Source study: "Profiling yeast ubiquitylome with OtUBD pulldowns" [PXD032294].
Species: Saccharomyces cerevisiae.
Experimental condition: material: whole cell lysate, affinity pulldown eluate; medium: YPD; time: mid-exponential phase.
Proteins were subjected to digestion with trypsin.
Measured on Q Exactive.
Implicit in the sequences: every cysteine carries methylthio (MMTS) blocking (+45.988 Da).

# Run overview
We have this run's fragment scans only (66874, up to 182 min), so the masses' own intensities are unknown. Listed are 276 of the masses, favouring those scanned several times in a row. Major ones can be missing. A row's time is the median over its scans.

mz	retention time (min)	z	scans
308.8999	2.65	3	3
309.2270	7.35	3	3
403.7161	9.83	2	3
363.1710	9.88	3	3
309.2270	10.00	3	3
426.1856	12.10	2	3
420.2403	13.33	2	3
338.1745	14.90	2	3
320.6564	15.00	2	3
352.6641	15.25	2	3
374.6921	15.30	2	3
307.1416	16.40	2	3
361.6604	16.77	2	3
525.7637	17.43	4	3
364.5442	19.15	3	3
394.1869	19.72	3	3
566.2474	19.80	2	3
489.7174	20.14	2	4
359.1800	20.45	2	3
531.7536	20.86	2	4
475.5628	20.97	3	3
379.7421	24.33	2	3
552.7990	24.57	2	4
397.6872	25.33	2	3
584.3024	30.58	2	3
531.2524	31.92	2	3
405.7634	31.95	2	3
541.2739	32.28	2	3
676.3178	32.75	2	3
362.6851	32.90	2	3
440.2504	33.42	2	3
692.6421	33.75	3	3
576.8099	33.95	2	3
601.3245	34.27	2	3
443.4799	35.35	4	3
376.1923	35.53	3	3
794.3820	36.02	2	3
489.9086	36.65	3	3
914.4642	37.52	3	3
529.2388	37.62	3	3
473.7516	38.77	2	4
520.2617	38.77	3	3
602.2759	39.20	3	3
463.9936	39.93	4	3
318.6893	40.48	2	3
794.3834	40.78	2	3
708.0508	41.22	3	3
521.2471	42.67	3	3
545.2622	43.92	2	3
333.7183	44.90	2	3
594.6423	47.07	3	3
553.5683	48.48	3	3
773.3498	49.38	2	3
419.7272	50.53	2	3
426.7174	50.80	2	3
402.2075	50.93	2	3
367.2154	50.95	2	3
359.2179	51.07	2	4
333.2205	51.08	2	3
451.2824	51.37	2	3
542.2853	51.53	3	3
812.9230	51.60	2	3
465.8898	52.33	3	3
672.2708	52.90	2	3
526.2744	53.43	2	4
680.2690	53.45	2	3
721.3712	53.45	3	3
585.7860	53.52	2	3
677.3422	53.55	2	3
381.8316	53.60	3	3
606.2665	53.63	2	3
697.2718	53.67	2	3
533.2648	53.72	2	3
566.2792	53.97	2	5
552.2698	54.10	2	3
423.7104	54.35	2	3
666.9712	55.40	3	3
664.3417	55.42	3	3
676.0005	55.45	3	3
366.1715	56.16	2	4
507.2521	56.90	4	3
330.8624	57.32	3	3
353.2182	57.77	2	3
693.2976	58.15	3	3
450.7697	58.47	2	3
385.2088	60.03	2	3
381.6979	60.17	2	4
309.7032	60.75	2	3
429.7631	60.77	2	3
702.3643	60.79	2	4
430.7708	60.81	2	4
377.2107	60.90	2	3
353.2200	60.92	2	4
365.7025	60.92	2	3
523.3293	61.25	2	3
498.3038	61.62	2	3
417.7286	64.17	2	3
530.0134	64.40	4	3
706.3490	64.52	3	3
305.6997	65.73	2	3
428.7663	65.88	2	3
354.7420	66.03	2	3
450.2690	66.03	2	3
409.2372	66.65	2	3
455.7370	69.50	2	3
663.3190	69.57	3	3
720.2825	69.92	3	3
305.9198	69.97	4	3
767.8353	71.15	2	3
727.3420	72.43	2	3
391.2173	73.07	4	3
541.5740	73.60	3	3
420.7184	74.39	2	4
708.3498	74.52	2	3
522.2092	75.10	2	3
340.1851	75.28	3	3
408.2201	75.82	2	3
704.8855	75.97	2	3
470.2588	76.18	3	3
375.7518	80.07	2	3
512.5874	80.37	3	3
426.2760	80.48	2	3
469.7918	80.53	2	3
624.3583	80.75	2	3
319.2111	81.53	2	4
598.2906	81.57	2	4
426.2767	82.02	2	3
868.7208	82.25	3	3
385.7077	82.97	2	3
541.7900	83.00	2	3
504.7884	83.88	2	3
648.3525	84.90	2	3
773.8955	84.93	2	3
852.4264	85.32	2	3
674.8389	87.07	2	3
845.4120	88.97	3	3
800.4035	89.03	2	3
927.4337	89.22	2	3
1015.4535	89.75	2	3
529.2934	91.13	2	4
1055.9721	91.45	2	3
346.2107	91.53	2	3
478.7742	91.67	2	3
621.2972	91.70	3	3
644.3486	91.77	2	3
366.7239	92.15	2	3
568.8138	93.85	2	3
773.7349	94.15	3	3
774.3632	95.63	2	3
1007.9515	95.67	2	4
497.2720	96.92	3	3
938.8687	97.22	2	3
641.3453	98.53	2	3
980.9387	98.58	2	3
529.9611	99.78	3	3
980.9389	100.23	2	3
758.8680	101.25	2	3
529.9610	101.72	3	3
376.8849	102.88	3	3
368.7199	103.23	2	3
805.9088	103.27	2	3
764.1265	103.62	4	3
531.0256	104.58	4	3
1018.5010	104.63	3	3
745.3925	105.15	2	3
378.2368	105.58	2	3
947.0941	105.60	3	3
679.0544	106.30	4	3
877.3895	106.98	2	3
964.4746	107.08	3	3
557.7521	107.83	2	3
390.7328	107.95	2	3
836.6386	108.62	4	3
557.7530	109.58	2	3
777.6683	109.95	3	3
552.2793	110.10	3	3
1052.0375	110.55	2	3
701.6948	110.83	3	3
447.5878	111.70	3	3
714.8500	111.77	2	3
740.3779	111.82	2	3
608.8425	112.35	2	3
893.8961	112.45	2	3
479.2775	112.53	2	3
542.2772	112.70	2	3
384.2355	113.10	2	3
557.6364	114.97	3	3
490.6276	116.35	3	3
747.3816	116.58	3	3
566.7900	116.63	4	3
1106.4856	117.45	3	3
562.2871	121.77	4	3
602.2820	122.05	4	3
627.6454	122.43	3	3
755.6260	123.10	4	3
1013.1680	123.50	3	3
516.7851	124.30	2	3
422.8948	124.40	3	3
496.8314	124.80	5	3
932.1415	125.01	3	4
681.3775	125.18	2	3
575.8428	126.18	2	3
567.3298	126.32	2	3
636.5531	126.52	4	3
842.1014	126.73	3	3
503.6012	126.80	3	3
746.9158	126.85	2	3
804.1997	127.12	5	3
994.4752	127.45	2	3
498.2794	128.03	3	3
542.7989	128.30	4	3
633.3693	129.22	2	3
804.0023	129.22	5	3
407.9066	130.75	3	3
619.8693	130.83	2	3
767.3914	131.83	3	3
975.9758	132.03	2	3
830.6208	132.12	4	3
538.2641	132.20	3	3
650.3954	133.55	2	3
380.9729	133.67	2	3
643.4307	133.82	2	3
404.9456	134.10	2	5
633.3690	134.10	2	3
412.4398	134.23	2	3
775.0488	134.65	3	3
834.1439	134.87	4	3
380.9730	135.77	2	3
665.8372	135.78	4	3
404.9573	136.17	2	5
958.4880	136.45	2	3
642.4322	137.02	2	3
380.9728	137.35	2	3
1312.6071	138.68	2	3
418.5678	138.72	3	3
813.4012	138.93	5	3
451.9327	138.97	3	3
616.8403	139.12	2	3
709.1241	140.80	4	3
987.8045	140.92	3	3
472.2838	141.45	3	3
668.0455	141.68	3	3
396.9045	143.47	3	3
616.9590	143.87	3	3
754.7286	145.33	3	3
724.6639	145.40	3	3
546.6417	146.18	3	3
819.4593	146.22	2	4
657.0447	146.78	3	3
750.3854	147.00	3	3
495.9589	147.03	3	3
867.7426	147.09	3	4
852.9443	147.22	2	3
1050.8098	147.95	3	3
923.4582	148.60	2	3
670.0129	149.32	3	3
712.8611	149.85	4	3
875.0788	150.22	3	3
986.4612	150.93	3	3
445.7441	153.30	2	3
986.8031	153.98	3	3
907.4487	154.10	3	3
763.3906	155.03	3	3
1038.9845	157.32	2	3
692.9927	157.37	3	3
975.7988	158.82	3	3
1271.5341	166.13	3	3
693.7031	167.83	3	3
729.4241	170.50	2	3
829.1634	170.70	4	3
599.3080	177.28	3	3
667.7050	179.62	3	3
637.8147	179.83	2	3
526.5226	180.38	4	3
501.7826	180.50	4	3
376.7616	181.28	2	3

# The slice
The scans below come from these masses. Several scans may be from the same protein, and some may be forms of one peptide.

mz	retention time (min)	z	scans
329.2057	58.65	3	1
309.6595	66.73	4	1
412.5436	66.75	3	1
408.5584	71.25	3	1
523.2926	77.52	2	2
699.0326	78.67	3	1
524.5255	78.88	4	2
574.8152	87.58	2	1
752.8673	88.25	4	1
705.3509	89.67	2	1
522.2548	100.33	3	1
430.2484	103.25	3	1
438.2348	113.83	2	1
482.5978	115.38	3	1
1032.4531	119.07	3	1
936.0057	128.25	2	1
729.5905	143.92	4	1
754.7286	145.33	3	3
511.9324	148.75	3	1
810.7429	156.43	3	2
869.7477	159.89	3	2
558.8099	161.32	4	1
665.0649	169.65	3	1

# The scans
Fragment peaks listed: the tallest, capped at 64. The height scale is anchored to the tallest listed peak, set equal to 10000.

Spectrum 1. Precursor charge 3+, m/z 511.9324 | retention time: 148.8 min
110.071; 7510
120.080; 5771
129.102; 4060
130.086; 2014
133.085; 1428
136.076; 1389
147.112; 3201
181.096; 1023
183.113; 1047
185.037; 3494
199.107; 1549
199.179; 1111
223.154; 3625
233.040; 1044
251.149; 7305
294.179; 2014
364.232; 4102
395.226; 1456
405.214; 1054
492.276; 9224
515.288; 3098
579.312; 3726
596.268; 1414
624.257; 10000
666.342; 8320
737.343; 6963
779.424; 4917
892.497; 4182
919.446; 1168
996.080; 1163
Annotation:
imm. H 110.071
imm. F 120.080
y1-H2O 129.102
y1-NH3 130.086
y1 147.112
PT-H2O internal 181.096
PT internal 199.107
LH-CO internal 223.154
LH internal 251.149
y2 294.179
LLH internal 364.232
y3 395.226
y4 492.276
y9++ 515.288
y5 579.312
b5-H2O 624.257
y6 666.342
b6-H2O 737.343
y7 779.424
y8 892.497
Matches:
1. ECLLHLLSSPTFK, almost certain, 99%
Protein: Nucleolar pre-ribosomal-associated protein 2 (URB2, P47108)

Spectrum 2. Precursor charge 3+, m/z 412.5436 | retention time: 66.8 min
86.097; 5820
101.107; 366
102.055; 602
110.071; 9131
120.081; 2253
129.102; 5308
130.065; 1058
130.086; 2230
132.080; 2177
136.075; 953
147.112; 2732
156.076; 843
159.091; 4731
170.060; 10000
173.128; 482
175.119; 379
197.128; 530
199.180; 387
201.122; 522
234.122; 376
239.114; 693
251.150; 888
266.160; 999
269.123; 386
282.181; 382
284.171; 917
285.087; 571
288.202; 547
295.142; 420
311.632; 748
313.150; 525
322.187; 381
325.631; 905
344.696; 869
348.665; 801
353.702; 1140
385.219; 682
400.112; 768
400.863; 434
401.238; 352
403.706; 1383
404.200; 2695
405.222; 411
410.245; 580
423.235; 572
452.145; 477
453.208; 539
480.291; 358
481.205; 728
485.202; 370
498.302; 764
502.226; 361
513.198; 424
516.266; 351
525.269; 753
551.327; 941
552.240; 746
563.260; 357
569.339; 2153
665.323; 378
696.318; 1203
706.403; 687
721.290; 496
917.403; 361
Annotation:
imm. L/I 86.097
imm. K 101.107
imm. H 110.071
y1-H2O 129.102
y1-NH3 130.086
y1 147.112
imm. W 159.091
TH internal 239.114
LH internal 251.150
y2-H2O 266.160
y2 284.171
LHA internal 322.187
y6-H2O++ 344.696
y6++ 353.702
y3 385.219
y7-H2O++ 401.238
y7++ 410.245
HALT internal 423.235
y4-H2O 480.291
DDLH internal 481.205
y4 498.302
y9-H2O++ 516.266
y9++ 525.269
y5-H2O 551.327
y5 569.339
y6 706.403
Matches:
1. WDDLHALTHK, almost certain, 99%
Protein: Uncharacterized peptidase YFR006W (YFR006W, P43590)

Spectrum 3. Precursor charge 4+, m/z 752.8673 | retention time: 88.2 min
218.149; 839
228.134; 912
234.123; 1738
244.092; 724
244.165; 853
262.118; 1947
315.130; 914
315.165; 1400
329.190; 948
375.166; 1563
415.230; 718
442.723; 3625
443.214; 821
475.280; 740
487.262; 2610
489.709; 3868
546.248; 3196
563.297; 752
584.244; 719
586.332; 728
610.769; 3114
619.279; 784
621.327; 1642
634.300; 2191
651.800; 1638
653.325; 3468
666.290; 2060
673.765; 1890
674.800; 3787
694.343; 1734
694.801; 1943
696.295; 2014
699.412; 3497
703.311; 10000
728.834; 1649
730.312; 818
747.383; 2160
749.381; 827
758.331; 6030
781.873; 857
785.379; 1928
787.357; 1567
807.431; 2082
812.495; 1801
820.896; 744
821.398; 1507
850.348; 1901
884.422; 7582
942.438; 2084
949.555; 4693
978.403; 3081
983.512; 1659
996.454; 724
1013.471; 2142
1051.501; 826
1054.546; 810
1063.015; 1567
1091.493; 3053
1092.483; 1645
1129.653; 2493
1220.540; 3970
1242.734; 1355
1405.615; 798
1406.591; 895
Annotation:
y2 218.149
AQD internal 315.130
y8++ 442.723
y11++ 563.297
y6 634.300
b11++ 651.800
b13++ 728.834
y7 747.383
b6 758.331
b14++ 785.379
b15++ 820.896
b17++ 942.438
y9 983.512
b19++ 1013.471
y10 1054.546
b20++ 1063.015
Matches:
1. REDLEDTRGTEPGLAQDAAVHIDETAAK, highly likely, 90%
Protein: Serine/arginine (SR)-type shuttling mRNA binding protein GBP2 (GBP2, P25555)

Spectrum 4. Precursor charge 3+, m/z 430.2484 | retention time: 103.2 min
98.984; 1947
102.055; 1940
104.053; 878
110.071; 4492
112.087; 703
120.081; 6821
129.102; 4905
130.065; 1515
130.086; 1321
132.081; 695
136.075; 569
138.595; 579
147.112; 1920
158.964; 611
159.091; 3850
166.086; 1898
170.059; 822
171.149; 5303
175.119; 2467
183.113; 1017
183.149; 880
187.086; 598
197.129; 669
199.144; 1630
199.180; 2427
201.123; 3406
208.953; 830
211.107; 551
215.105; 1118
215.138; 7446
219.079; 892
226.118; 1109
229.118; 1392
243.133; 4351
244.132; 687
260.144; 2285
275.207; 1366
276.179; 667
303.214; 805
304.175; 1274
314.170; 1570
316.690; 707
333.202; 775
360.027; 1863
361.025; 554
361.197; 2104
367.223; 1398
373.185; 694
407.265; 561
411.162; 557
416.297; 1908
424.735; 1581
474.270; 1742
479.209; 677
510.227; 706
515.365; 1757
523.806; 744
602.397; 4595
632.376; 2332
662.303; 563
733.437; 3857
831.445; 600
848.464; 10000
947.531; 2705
Annotation:
imm. E 102.055
imm. M 104.053
imm. R-NH3 112.087
y1 175.119
a2 215.138
b2 243.133
y2 303.214
VVD internal 314.170
y6++ 367.223
y3 416.297
y7++ 424.735
y8++ 474.270
y4 515.365
y9++ 523.806
y5 602.397
y6 733.437
y7-NH3 831.445
y7 848.464
y8 947.531
Matches:
1. LEVVDMSVLKR, almost certain, 99%
Protein: Uncharacterized peptidase YFR006W (YFR006W, P43590)

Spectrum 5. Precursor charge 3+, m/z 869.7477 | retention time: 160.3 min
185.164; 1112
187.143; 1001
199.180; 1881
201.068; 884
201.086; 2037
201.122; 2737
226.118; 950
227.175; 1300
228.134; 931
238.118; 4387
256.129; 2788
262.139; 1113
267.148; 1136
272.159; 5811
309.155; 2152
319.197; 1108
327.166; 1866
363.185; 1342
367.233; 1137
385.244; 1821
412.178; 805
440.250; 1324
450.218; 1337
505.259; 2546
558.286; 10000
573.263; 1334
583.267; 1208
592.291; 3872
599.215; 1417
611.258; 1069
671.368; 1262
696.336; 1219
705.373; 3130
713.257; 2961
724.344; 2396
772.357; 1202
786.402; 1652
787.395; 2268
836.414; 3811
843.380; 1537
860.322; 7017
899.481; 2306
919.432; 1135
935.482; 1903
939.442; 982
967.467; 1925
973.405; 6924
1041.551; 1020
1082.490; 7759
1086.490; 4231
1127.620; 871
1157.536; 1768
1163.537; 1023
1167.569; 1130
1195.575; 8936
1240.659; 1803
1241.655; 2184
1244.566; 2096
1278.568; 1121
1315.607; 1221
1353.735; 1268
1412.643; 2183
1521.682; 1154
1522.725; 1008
Annotation:
PAS-H2O internal 238.118
PAS internal 256.129
y2 262.139
SAI internal 272.159
PASA internal 327.166
y3 363.185
SAIL internal 385.244
PASAI internal 440.250
y4 450.218
a4 583.267
y5 599.215
b4 611.258
y6 713.257
b5 724.344
y7 860.322
b8 967.467
y8 973.405
b9 1082.490
y9 1086.490
y10 1157.536
b10 1195.575
y11 1244.566
y12 1315.607
y13 1412.643
Matches:
1. YFYHLSGVDIPASAILFNCSTDK, almost certain, 99%
Protein: Uncharacterized peptidase YFR006W (YFR006W, P43590)

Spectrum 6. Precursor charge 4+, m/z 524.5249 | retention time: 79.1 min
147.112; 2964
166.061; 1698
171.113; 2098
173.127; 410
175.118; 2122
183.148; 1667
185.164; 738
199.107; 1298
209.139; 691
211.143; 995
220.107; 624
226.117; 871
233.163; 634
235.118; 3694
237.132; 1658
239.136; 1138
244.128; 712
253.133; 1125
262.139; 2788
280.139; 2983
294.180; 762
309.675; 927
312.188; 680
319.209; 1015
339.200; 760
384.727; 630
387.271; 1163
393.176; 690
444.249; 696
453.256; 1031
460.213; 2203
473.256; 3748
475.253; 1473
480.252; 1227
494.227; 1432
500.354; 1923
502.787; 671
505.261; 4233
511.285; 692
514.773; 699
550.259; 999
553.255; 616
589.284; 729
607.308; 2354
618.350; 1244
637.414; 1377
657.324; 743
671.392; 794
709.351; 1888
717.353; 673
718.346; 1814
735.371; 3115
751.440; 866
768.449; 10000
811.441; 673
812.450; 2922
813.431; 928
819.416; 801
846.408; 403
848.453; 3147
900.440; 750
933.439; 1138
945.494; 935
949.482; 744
Annotation:
y1 147.112
y2-H2O 244.128
b4++ 253.133
y2 262.139
b5++ 309.675
b4 505.261
y4 553.255
b5 618.350
y12-NH3++ 657.324
y6 709.351
y7 846.408
y8 933.439
Matches:
1. NRPHLFQGVISHGVYQDK, highly likely, 90%
Protein: 2-dehydropantoate 2-reductase (PAN5, P38787)
Probable second peptide in the scan: TPLQLTMDK (2+), giving b2 199.107, y3 393.176, y4 494.227, y5 607.308, y6 735.371, y7 848.453, b8 900.440

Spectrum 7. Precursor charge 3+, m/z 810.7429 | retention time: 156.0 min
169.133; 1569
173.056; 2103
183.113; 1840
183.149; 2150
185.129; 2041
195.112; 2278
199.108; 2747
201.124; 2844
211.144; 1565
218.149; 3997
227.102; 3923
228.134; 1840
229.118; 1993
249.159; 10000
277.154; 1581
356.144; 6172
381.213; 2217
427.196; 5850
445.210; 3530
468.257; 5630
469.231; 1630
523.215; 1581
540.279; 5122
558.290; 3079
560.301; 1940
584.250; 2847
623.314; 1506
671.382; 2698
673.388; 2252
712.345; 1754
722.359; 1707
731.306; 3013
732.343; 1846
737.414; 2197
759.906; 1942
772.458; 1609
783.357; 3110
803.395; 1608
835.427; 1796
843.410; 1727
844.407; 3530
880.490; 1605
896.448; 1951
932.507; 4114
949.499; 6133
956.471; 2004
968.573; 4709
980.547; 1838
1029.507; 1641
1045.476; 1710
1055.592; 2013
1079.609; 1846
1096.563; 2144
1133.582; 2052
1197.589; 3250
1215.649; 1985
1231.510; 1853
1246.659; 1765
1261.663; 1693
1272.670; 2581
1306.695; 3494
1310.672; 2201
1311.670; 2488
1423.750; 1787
Annotation:
y2-NH3 201.124
y2 218.149
a2 249.159
b2 277.154
PEE internal 356.144
y3 381.213
LPEE internal 469.231
y6 737.414
y7-NH3 835.427
y8 949.499
y10-CH4SO 1133.582
y10 1197.589
y11-CH4SO 1246.659
y11 1310.672
y11 M+1 1311.670
y12 1423.750
Matches:
1. YLPEEIDFIITM[Oxidation]PDKLDYAK, highly likely, 90%
Protein: Aminodeoxychorismate synthase (ABZ1, P37254)

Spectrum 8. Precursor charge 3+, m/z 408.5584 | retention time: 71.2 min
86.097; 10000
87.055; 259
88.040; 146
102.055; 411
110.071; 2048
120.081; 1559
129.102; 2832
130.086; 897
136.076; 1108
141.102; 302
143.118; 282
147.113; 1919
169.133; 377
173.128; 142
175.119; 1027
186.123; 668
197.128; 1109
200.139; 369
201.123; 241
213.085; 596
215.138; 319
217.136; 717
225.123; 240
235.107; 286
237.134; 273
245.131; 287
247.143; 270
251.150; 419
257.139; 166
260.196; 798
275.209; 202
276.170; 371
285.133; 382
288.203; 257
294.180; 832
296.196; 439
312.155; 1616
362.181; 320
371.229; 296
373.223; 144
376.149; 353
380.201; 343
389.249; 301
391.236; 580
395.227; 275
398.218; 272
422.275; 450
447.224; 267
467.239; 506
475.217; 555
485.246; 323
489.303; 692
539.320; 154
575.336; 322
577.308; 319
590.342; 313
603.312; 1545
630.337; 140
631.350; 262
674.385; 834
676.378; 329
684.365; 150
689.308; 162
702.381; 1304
Annotation:
imm. L/I 86.097
imm. H 110.071
imm. F 120.081
y1-H2O 129.102
y1-NH3 130.086
y1 147.113
LS-CO internal 173.128
LS internal 201.123
a2 257.139
y2 275.209
FK internal 276.170
b2 285.133
b3-H2O 380.201
b3 398.218
y3 422.275
b4-H2O 467.239
b4 485.246
b6 689.308
Matches:
1. HFLSM[Oxidation]GIFKK, almost certain, 99%
Protein: Uncharacterized peptidase YFR006W (YFR006W, P43590)

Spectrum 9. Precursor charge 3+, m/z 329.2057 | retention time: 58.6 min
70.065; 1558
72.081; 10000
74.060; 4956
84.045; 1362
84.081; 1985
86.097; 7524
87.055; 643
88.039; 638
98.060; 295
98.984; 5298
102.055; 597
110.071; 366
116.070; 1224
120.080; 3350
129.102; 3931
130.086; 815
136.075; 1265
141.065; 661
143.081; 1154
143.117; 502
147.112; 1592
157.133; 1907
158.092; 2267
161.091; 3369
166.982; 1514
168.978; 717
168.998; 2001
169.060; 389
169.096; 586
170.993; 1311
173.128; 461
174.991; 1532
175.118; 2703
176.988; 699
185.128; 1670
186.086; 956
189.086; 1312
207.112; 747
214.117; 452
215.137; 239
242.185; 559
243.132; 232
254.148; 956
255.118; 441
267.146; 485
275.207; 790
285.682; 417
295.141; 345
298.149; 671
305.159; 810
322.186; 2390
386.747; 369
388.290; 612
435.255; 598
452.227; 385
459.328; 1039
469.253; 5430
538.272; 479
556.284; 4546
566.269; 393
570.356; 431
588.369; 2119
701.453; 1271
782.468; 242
Annotation:
imm. V 72.081
y1++ 74.060
imm. E-H2O 84.045
imm. K-NH3 84.081
imm. L/I 86.097
imm. N 87.055
imm. E 102.055
y1-H2O 129.102
y1-NH3 130.086
y1 147.112
b2 214.117
b3-H2O 267.146
y2 275.207
y5-H2O++ 285.682
y7++ 386.747
y3 388.290
y8-NH3++ 435.255
y4 459.328
y5-H2O 570.356
y5 588.369
y6 701.453
Matches:
1. VNALEALKK, almost certain, 99%
Protein: Ribosomal RNA-processing protein 1 (RRP1, P35178)

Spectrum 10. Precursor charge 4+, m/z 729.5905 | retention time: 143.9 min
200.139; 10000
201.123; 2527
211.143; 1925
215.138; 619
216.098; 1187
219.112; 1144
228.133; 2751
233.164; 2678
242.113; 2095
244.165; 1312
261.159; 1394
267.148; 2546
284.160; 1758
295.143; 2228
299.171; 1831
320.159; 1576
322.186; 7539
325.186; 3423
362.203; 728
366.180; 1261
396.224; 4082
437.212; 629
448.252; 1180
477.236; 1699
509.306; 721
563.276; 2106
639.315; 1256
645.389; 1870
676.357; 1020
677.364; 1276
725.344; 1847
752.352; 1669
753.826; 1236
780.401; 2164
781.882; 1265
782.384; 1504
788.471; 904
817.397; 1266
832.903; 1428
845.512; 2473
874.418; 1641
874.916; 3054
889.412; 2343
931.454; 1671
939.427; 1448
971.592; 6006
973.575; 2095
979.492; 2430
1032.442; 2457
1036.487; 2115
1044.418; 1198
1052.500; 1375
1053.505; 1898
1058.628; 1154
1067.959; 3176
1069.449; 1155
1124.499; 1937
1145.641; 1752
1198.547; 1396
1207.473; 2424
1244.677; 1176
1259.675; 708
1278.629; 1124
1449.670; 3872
Annotation:
b2 201.123
y3++ 219.112
b3-H2O 284.160
TAF internal 320.159
y2 322.186
AFF internal 366.180
y3 437.212
y12++ 753.826
y6 780.401
y17++ 1032.442
y8 1044.418
b19++ 1067.959
y19++ 1124.499
y9 1207.473
Matches:
1. ISTAFFIAGEELEGNKYCDTNKDFR via the M+1 peak, highly likely, 90%
Protein: Uncharacterized peptidase YFR006W (YFR006W, P43590)

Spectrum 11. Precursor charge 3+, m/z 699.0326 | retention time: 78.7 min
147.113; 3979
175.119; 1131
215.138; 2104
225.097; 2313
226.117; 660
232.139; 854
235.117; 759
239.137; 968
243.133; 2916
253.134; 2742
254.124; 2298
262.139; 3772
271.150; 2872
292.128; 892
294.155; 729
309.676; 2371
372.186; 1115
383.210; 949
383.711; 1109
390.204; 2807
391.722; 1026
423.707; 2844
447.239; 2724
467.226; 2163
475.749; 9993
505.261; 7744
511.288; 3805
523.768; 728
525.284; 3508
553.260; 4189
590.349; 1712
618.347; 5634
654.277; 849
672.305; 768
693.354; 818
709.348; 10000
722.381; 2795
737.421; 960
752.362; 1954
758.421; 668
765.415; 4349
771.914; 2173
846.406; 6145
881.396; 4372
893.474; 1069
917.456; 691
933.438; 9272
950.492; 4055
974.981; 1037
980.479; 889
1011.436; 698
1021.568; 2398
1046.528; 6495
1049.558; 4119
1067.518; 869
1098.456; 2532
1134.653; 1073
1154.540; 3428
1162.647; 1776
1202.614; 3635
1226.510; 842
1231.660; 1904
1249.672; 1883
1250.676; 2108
Same neutral mass as scan 6, in a different charge state and at about the same time. The peaks in common include scan 6's b5, b5++, y1, y2, y4, y6, y7 and y8.
Annotation:
y1 147.113
SH internal 225.097
PH internal 235.117
b4++ 253.134
b2-NH3 254.124
y2 262.139
b2 271.150
YQ internal 292.128
HGV internal 294.155
b5++ 309.676
y3-H2O 372.186
b6++ 383.210
y7++ 423.707
b7++ 447.239
y8++ 467.226
b8++ 475.749
b4 505.261
y9++ 523.768
b9++ 525.284
y4 553.260
a5 590.349
b5 618.347
precursor-NH3+++ 693.354
y6 709.348
b13++ 722.381
a6 737.421
b6 765.415
b14++ 771.914
y7 846.406
b7 893.474
y8 933.438
b8 950.492
b17++ 974.981
a9 1021.568
y9 1046.528
b9 1049.558
a10 1134.653
b10 1162.647
y11 1202.614
b11-H2O 1231.660
b11 1249.672
b11 M+1 1250.676
Matches:
1. NRPHLFQGVISHGVYQDK, almost certain, 99%
Protein: 2-dehydropantoate 2-reductase (PAN5, P38787)

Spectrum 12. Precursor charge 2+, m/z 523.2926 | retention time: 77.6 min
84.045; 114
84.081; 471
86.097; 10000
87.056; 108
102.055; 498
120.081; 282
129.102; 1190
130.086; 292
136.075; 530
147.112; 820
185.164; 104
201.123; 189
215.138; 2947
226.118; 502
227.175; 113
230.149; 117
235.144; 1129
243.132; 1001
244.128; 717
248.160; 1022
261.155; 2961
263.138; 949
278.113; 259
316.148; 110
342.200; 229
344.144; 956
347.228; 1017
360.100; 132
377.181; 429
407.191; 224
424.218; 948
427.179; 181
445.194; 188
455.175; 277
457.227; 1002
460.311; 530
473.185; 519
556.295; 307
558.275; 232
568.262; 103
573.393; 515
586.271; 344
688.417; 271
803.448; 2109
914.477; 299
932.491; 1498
Annotation:
imm. E-H2O 84.045
imm. K-NH3 84.081
imm. L/I 86.097
imm. E 102.055
y1-H2O 129.102
y1-NH3 130.086
y1 147.112
VT internal 201.123
a2 215.138
IL internal 227.175
y2-H2O 230.149
b2 243.132
y2 248.160
DIL internal 342.200
DDI internal 344.144
y3 347.228
EDD internal 360.100
a4 445.194
b4-H2O 455.175
DDIL internal 457.227
y4 460.311
b4 473.185
a5 558.275
b5-H2O 568.262
y5 573.393
b5 586.271
y6 688.417
y7 803.448
y8-H2O 914.477
y8 932.491
Matches:
1. IEDDILVTK, almost certain, 99%
Protein: Uncharacterized peptidase YFR006W (YFR006W, P43590)

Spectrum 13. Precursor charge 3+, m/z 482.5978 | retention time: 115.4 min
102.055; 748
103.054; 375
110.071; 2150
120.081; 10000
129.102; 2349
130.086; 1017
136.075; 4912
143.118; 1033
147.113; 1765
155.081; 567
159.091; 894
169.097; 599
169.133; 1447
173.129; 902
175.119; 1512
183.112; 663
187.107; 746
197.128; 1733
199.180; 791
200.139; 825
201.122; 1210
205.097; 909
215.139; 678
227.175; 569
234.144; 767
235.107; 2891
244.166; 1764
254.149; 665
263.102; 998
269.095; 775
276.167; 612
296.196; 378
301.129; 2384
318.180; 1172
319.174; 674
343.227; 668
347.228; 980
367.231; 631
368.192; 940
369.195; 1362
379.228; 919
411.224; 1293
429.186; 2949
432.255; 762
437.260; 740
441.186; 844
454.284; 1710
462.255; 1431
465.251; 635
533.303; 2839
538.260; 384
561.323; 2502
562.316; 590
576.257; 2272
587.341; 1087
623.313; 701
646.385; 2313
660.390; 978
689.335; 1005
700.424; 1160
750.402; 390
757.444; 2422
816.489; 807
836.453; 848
Annotation:
imm. H 110.071
imm. F 120.081
y1-H2O 129.102
y1-NH3 130.086
imm. Y 136.075
y1 147.113
PV-CO internal 169.133
LS-CO internal 173.129
LS-H2O internal 183.112
PV internal 197.128
LS internal 201.122
y2 234.144
PVV internal 296.196
b2 301.129
y3 347.228
y7++ 379.228
PVVD internal 411.224
b3 429.186
y4 462.255
y5 561.323
b4 576.257
y6 660.390
b5 689.335
y7 757.444
Matches:
1. YHQFLPVVDLSK, almost certain, 99%
Protein: Regulatory protein LEU3 (LEU3, P08638)

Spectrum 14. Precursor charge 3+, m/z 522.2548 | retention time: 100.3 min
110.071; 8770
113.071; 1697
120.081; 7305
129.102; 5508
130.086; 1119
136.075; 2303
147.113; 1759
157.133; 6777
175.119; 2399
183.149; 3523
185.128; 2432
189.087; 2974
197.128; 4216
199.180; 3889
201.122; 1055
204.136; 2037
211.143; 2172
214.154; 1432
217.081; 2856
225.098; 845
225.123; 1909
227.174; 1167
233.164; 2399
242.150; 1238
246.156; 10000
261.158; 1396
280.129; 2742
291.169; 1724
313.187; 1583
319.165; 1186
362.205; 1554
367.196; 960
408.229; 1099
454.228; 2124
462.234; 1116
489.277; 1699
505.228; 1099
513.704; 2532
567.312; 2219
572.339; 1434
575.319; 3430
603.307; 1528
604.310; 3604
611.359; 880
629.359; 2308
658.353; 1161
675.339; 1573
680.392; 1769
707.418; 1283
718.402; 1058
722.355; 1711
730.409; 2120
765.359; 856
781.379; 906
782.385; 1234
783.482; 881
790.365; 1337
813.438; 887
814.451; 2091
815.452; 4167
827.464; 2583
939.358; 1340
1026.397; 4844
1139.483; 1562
Annotation:
a2 157.133
y1 175.119
b2 185.128
y2 246.156
b3 313.187
y4 489.277
y9++ 513.704
y5 604.310
y6 675.339
y7 790.365
y8 939.358
y9 1026.397
y10 1139.483
Matches:
1. ALQLISCDADKDAR, almost certain, 99%
Protein: Stretch-activated cation channel MID1 (MID1, P41821)
Probable second peptide in the scan: KGEFIM[Oxidation]ITGPIGTGK (3+), giving y1 147.113, y2 204.136, y4 362.205, b4 462.234, y6 572.339, b5 575.319, y7 629.359, b6 722.355, y8 730.409

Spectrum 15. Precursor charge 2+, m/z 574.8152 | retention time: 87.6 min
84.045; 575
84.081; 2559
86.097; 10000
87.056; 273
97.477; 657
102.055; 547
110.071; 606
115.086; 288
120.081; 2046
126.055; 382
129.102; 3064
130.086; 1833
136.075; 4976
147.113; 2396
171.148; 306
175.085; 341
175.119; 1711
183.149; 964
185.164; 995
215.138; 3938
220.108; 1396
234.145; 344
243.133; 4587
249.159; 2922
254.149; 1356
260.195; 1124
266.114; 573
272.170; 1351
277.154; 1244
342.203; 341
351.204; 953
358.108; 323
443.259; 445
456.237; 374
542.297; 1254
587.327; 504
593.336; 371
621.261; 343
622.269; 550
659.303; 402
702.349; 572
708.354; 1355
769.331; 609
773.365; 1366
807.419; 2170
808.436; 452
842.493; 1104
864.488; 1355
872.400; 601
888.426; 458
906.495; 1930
Compared with scan 4, the neutral mass is about 140.11 Da lighter. The peaks in common include that scan's b2. Shifted by that mass: that scan's y6 to 593.336 (y5 here), y7 to 708.354 (y6 here), y8 to 807.419 (y7 here).
Annotation:
imm. E-H2O 84.045
imm. K-NH3 84.081
imm. L/I 86.097
imm. E 102.055
y1-H2O 129.102
y1-NH3 130.086
y1 147.113
a2 215.138
b2 243.133
y2 260.195
b3 342.203
y5 593.336
y6 708.354
y7 807.419
y8-CH4SO 842.493
y8 906.495
Matches:
1. LEVVDM[Oxidation]SVLK, almost certain, 99%
Protein: Uncharacterized peptidase YFR006W (YFR006W, P43590)

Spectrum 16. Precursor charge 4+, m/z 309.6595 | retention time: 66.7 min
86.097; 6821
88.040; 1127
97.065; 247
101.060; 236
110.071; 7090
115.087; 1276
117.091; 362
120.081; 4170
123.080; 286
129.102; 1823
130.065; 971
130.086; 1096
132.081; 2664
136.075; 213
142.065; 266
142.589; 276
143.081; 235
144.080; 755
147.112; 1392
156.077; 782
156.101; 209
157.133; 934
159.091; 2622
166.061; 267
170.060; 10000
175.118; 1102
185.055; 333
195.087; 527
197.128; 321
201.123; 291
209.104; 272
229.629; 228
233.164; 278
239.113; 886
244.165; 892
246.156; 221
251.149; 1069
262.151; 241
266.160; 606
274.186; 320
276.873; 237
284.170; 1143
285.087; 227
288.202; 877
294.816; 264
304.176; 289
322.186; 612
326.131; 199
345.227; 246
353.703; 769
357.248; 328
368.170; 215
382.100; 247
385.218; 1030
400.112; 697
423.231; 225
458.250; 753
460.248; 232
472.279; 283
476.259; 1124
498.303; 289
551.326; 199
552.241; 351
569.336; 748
The same neutral mass as scan 2, at another charge and at about the same time. The peaks in common include scan 2's y1, y2, y3, y4, y5 and y6++.
Annotation:
imm. L/I 86.097
imm. D 88.040
imm. H 110.071
y1-H2O 129.102
y1-NH3 130.086
y2++ 142.589
y1 147.112
imm. W 159.091
y2-H2O 266.160
y2 284.170
LHA internal 322.186
y6++ 353.703
y3 385.218
HALT internal 423.231
y4 498.303
y5-H2O 551.326
y5 569.336
Matches:
1. WDDLHALTHK, almost certain, 99%
Protein: Uncharacterized peptidase YFR006W (YFR006W, P43590)

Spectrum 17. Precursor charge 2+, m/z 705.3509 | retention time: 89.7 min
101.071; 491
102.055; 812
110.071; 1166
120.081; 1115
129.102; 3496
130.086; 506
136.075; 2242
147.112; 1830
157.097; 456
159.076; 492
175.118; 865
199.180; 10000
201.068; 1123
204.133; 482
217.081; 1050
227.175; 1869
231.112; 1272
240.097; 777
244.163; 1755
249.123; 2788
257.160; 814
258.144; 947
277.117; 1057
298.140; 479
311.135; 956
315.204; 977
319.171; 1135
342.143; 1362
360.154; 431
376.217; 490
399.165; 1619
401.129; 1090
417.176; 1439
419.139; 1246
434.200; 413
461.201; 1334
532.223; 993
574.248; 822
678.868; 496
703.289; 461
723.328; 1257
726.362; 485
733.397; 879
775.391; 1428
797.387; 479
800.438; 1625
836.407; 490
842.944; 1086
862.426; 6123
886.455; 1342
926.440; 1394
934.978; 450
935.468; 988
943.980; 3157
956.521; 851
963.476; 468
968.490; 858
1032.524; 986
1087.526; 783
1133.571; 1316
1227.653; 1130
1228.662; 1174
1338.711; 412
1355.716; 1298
Annotation:
a1 102.055
imm. F 120.081
y1-H2O 129.102
y1-NH3 130.086
imm. Y 136.075
y1 147.112
y2 244.163
a2 249.123
GIS internal 258.144
b2 277.117
EAP internal 298.140
y3 315.204
b3-H2O 360.154
b4-H2O 417.176
APYE internal 461.201
y7 775.391
y8 862.426
y10 1032.524
y11 1133.571
Matches:
1. EFTGISAPYEAPK, almost certain, 99%
Protein: Adenylyl-sulfate kinase (MET14, Q02196)

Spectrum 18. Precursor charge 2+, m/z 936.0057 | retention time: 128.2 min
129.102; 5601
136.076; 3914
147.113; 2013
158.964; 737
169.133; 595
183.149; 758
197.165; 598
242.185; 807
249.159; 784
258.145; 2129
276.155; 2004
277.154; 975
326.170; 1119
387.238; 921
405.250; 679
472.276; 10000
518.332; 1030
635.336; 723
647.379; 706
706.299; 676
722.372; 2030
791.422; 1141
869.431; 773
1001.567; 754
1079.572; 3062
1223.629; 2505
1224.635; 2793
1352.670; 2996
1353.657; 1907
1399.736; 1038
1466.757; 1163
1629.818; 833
Annotation:
y1-H2O 129.102
imm. Y 136.076
y1 147.113
b2 242.185
LY-CO internal 249.159
y2-H2O 258.145
y2 276.155
LY internal 277.154
PVE internal 326.170
b3-H2O 387.238
b3 405.250
y4 472.276
b4 518.332
y5 635.336
b5 647.379
y6 722.372
b7 791.422
y7 869.431
b9 1001.567
y9 1079.572
y11 1223.629
y11 M+1 1224.635
y12 1352.670
Matches:
1. KLYLEGSPIFSYPVEK via the M+1 peak, almost certain, 99%
Protein: 2-dehydropantoate 2-reductase (PAN5, P38787)

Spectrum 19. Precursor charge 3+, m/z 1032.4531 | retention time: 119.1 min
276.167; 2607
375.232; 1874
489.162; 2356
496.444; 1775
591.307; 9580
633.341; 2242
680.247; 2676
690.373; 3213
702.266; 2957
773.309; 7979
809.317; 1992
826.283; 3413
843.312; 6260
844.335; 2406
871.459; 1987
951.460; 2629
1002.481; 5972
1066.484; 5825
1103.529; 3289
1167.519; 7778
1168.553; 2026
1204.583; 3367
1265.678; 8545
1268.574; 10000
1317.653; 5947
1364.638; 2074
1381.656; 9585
Annotation:
y2 276.167
y3 375.232
PEM[Oxidation]D internal 489.162
y5 591.307
b6 680.247
y6 690.373
b7-NH3 826.283
b7 843.312
y8 951.460
y9-CH4SO 1002.481
y9 1066.484
y10-CH4SO 1103.529
y10 1167.519
y11-CH4SO 1204.583
y11 1268.574
y12-CH4SO 1317.653
y12-NH3 1364.638
y12 1381.656
Matches:
1. YSGNEEYPEM[Oxidation]DVNAVLTTDNM[Oxidation]VSEVTR, highly likely, 90%
Protein: 2-dehydropantoate 2-reductase (PAN5, P38787)

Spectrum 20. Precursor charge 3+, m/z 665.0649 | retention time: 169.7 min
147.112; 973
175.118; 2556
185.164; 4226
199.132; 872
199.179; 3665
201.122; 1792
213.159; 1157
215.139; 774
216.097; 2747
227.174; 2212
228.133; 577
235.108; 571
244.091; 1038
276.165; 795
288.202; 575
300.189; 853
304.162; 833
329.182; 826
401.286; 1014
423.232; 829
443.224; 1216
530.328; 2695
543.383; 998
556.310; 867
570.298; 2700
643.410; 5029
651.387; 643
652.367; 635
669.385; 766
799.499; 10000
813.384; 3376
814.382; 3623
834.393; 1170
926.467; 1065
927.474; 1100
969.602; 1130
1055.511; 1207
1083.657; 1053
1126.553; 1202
Annotation:
y1 175.118
VL-CO internal 185.164
LI-CO internal 199.179
VL internal 213.159
b2 216.097
LI internal 227.174
NL internal 228.133
y2 288.202
TNL internal 329.182
y3 401.286
b4 443.224
y4 530.328
b5 556.310
y5 643.410
b6-NH3 652.367
b6 669.385
y7 799.499
y9 969.602
y10 1083.657
Matches:
1. NTNLILIQNGLGVLELLR, almost certain, 99%
Protein: 2-dehydropantoate 2-reductase (PAN5, P38787)

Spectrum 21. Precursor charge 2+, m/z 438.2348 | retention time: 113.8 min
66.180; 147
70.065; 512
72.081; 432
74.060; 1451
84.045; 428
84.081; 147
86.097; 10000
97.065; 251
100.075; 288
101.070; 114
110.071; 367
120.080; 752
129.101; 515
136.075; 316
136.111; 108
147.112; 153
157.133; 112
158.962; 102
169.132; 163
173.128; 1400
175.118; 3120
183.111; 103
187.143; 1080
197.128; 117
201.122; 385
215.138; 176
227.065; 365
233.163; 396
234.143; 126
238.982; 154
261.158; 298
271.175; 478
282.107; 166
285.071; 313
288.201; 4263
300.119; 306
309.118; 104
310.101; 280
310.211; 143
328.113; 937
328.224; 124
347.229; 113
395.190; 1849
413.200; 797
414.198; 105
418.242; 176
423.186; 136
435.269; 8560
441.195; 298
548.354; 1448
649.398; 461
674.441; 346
Annotation:
imm. T 74.060
a1 84.045
imm. L/I 86.097
imm. Q 101.070
imm. F 120.080
y1 175.118
TL-CO internal 187.143
TL-H2O internal 197.128
TL internal 215.138
b2 227.065
LF-CO internal 233.163
LF internal 261.158
y2-NH3 271.175
y2 288.201
a3 300.119
b3-H2O 310.101
b3 328.113
a4 413.200
y3-NH3 418.242
b4-H2O 423.186
y3 435.269
b4 441.195
y4 548.354
y5 649.398
Matches:
1. [Gln->pyro-Glu]-QDTLFLR, almost certain, 99%
Protein: 2-dehydropantoate 2-reductase (PAN5, P38787)

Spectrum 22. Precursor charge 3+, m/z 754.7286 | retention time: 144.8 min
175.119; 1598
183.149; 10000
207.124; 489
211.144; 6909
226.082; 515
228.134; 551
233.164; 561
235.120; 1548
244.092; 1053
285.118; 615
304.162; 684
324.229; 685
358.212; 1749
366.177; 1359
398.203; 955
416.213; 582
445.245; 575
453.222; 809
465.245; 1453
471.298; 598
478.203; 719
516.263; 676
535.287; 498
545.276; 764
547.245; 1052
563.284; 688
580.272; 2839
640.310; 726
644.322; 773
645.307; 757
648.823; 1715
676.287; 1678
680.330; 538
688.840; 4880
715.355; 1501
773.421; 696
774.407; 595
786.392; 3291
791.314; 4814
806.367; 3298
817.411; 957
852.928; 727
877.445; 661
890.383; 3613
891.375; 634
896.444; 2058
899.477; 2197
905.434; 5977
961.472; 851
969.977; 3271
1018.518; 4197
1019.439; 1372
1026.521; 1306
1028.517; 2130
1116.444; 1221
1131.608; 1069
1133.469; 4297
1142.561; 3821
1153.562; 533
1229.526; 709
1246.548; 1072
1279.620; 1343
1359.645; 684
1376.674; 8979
Annotation: none
Matches: no confident match

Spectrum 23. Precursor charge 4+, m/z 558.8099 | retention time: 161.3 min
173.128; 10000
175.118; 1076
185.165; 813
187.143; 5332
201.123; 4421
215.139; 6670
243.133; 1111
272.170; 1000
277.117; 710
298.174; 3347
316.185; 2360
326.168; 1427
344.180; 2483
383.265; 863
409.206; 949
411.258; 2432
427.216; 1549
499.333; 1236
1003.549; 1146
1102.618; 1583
Annotation:
a2 173.128
y1 175.118
b2 201.123
y2 272.170
EF internal 277.117
y4 499.333
y8 1003.549
y9 1102.618
Matches:
1. ISIVNYFGHVVLDEFVKPR, highly likely, 90%
Protein: RNA exonuclease 4 (REX4, Q08237)

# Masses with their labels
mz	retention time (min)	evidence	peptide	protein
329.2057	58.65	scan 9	VNALEALKK	RRP1
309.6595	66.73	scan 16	WDDLHALTHK	YFR006W
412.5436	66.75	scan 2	WDDLHALTHK	YFR006W
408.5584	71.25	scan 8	HFLSM[Oxidation]GIFKK	YFR006W
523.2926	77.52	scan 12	IEDDILVTK	YFR006W
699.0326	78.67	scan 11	NRPHLFQGVISHGVYQDK	PAN5
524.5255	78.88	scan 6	NRPHLFQGVISHGVYQDK	PAN5
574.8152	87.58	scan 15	LEVVDM[Oxidation]SVLK	YFR006W
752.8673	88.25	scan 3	REDLEDTRGTEPGLAQDAAVHIDETAAK	GBP2
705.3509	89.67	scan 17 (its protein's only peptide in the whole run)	EFTGISAPYEAPK	MET14 (rests on one peptide)
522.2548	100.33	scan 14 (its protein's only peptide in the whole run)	ALQLISCDADKDAR	MID1 (rests on one peptide)
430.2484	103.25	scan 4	LEVVDMSVLKR	YFR006W
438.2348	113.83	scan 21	[Gln->pyro-Glu]-QDTLFLR	PAN5
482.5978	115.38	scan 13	YHQFLPVVDLSK	LEU3
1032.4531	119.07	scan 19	YSGNEEYPEM[Oxidation]DVNAVLTTDNM[Oxidation]VSEVTR	PAN5
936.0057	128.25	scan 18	KLYLEGSPIFSYPVEK via the M+1 peak	PAN5
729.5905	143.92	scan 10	ISTAFFIAGEELEGNKYCDTNKDFR via the M+1 peak	YFR006W
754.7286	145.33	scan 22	unlabelled	-
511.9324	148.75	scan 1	ECLLHLLSSPTFK	URB2
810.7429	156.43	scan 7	YLPEEIDFIITM[Oxidation]PDKLDYAK	ABZ1
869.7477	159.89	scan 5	YFYHLSGVDIPASAILFNCSTDK	YFR006W
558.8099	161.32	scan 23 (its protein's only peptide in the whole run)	ISIVNYFGHVVLDEFVKPR	REX4 (rests on one peptide)
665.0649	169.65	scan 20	NTNLILIQNGLGVLELLR	PAN5

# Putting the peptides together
- Scans 2, 4, 5, 8, 10, 12, 15 and 16: 7 peptides of Uncharacterized peptidase YFR006W (YFR006W, P43590). These scans cover residues 95-119, 123-145, 366-375, 380-389, 473-483 and 492-500 of its 535 residues.
- Scans 6, 11, 18, 19, 20 and 21: 5 peptides of 2-dehydropantoate 2-reductase (PAN5, P38787). These scans cover residues 58-73, 111-128, 137-154, 278-304 and 319-325 of its 379 residues.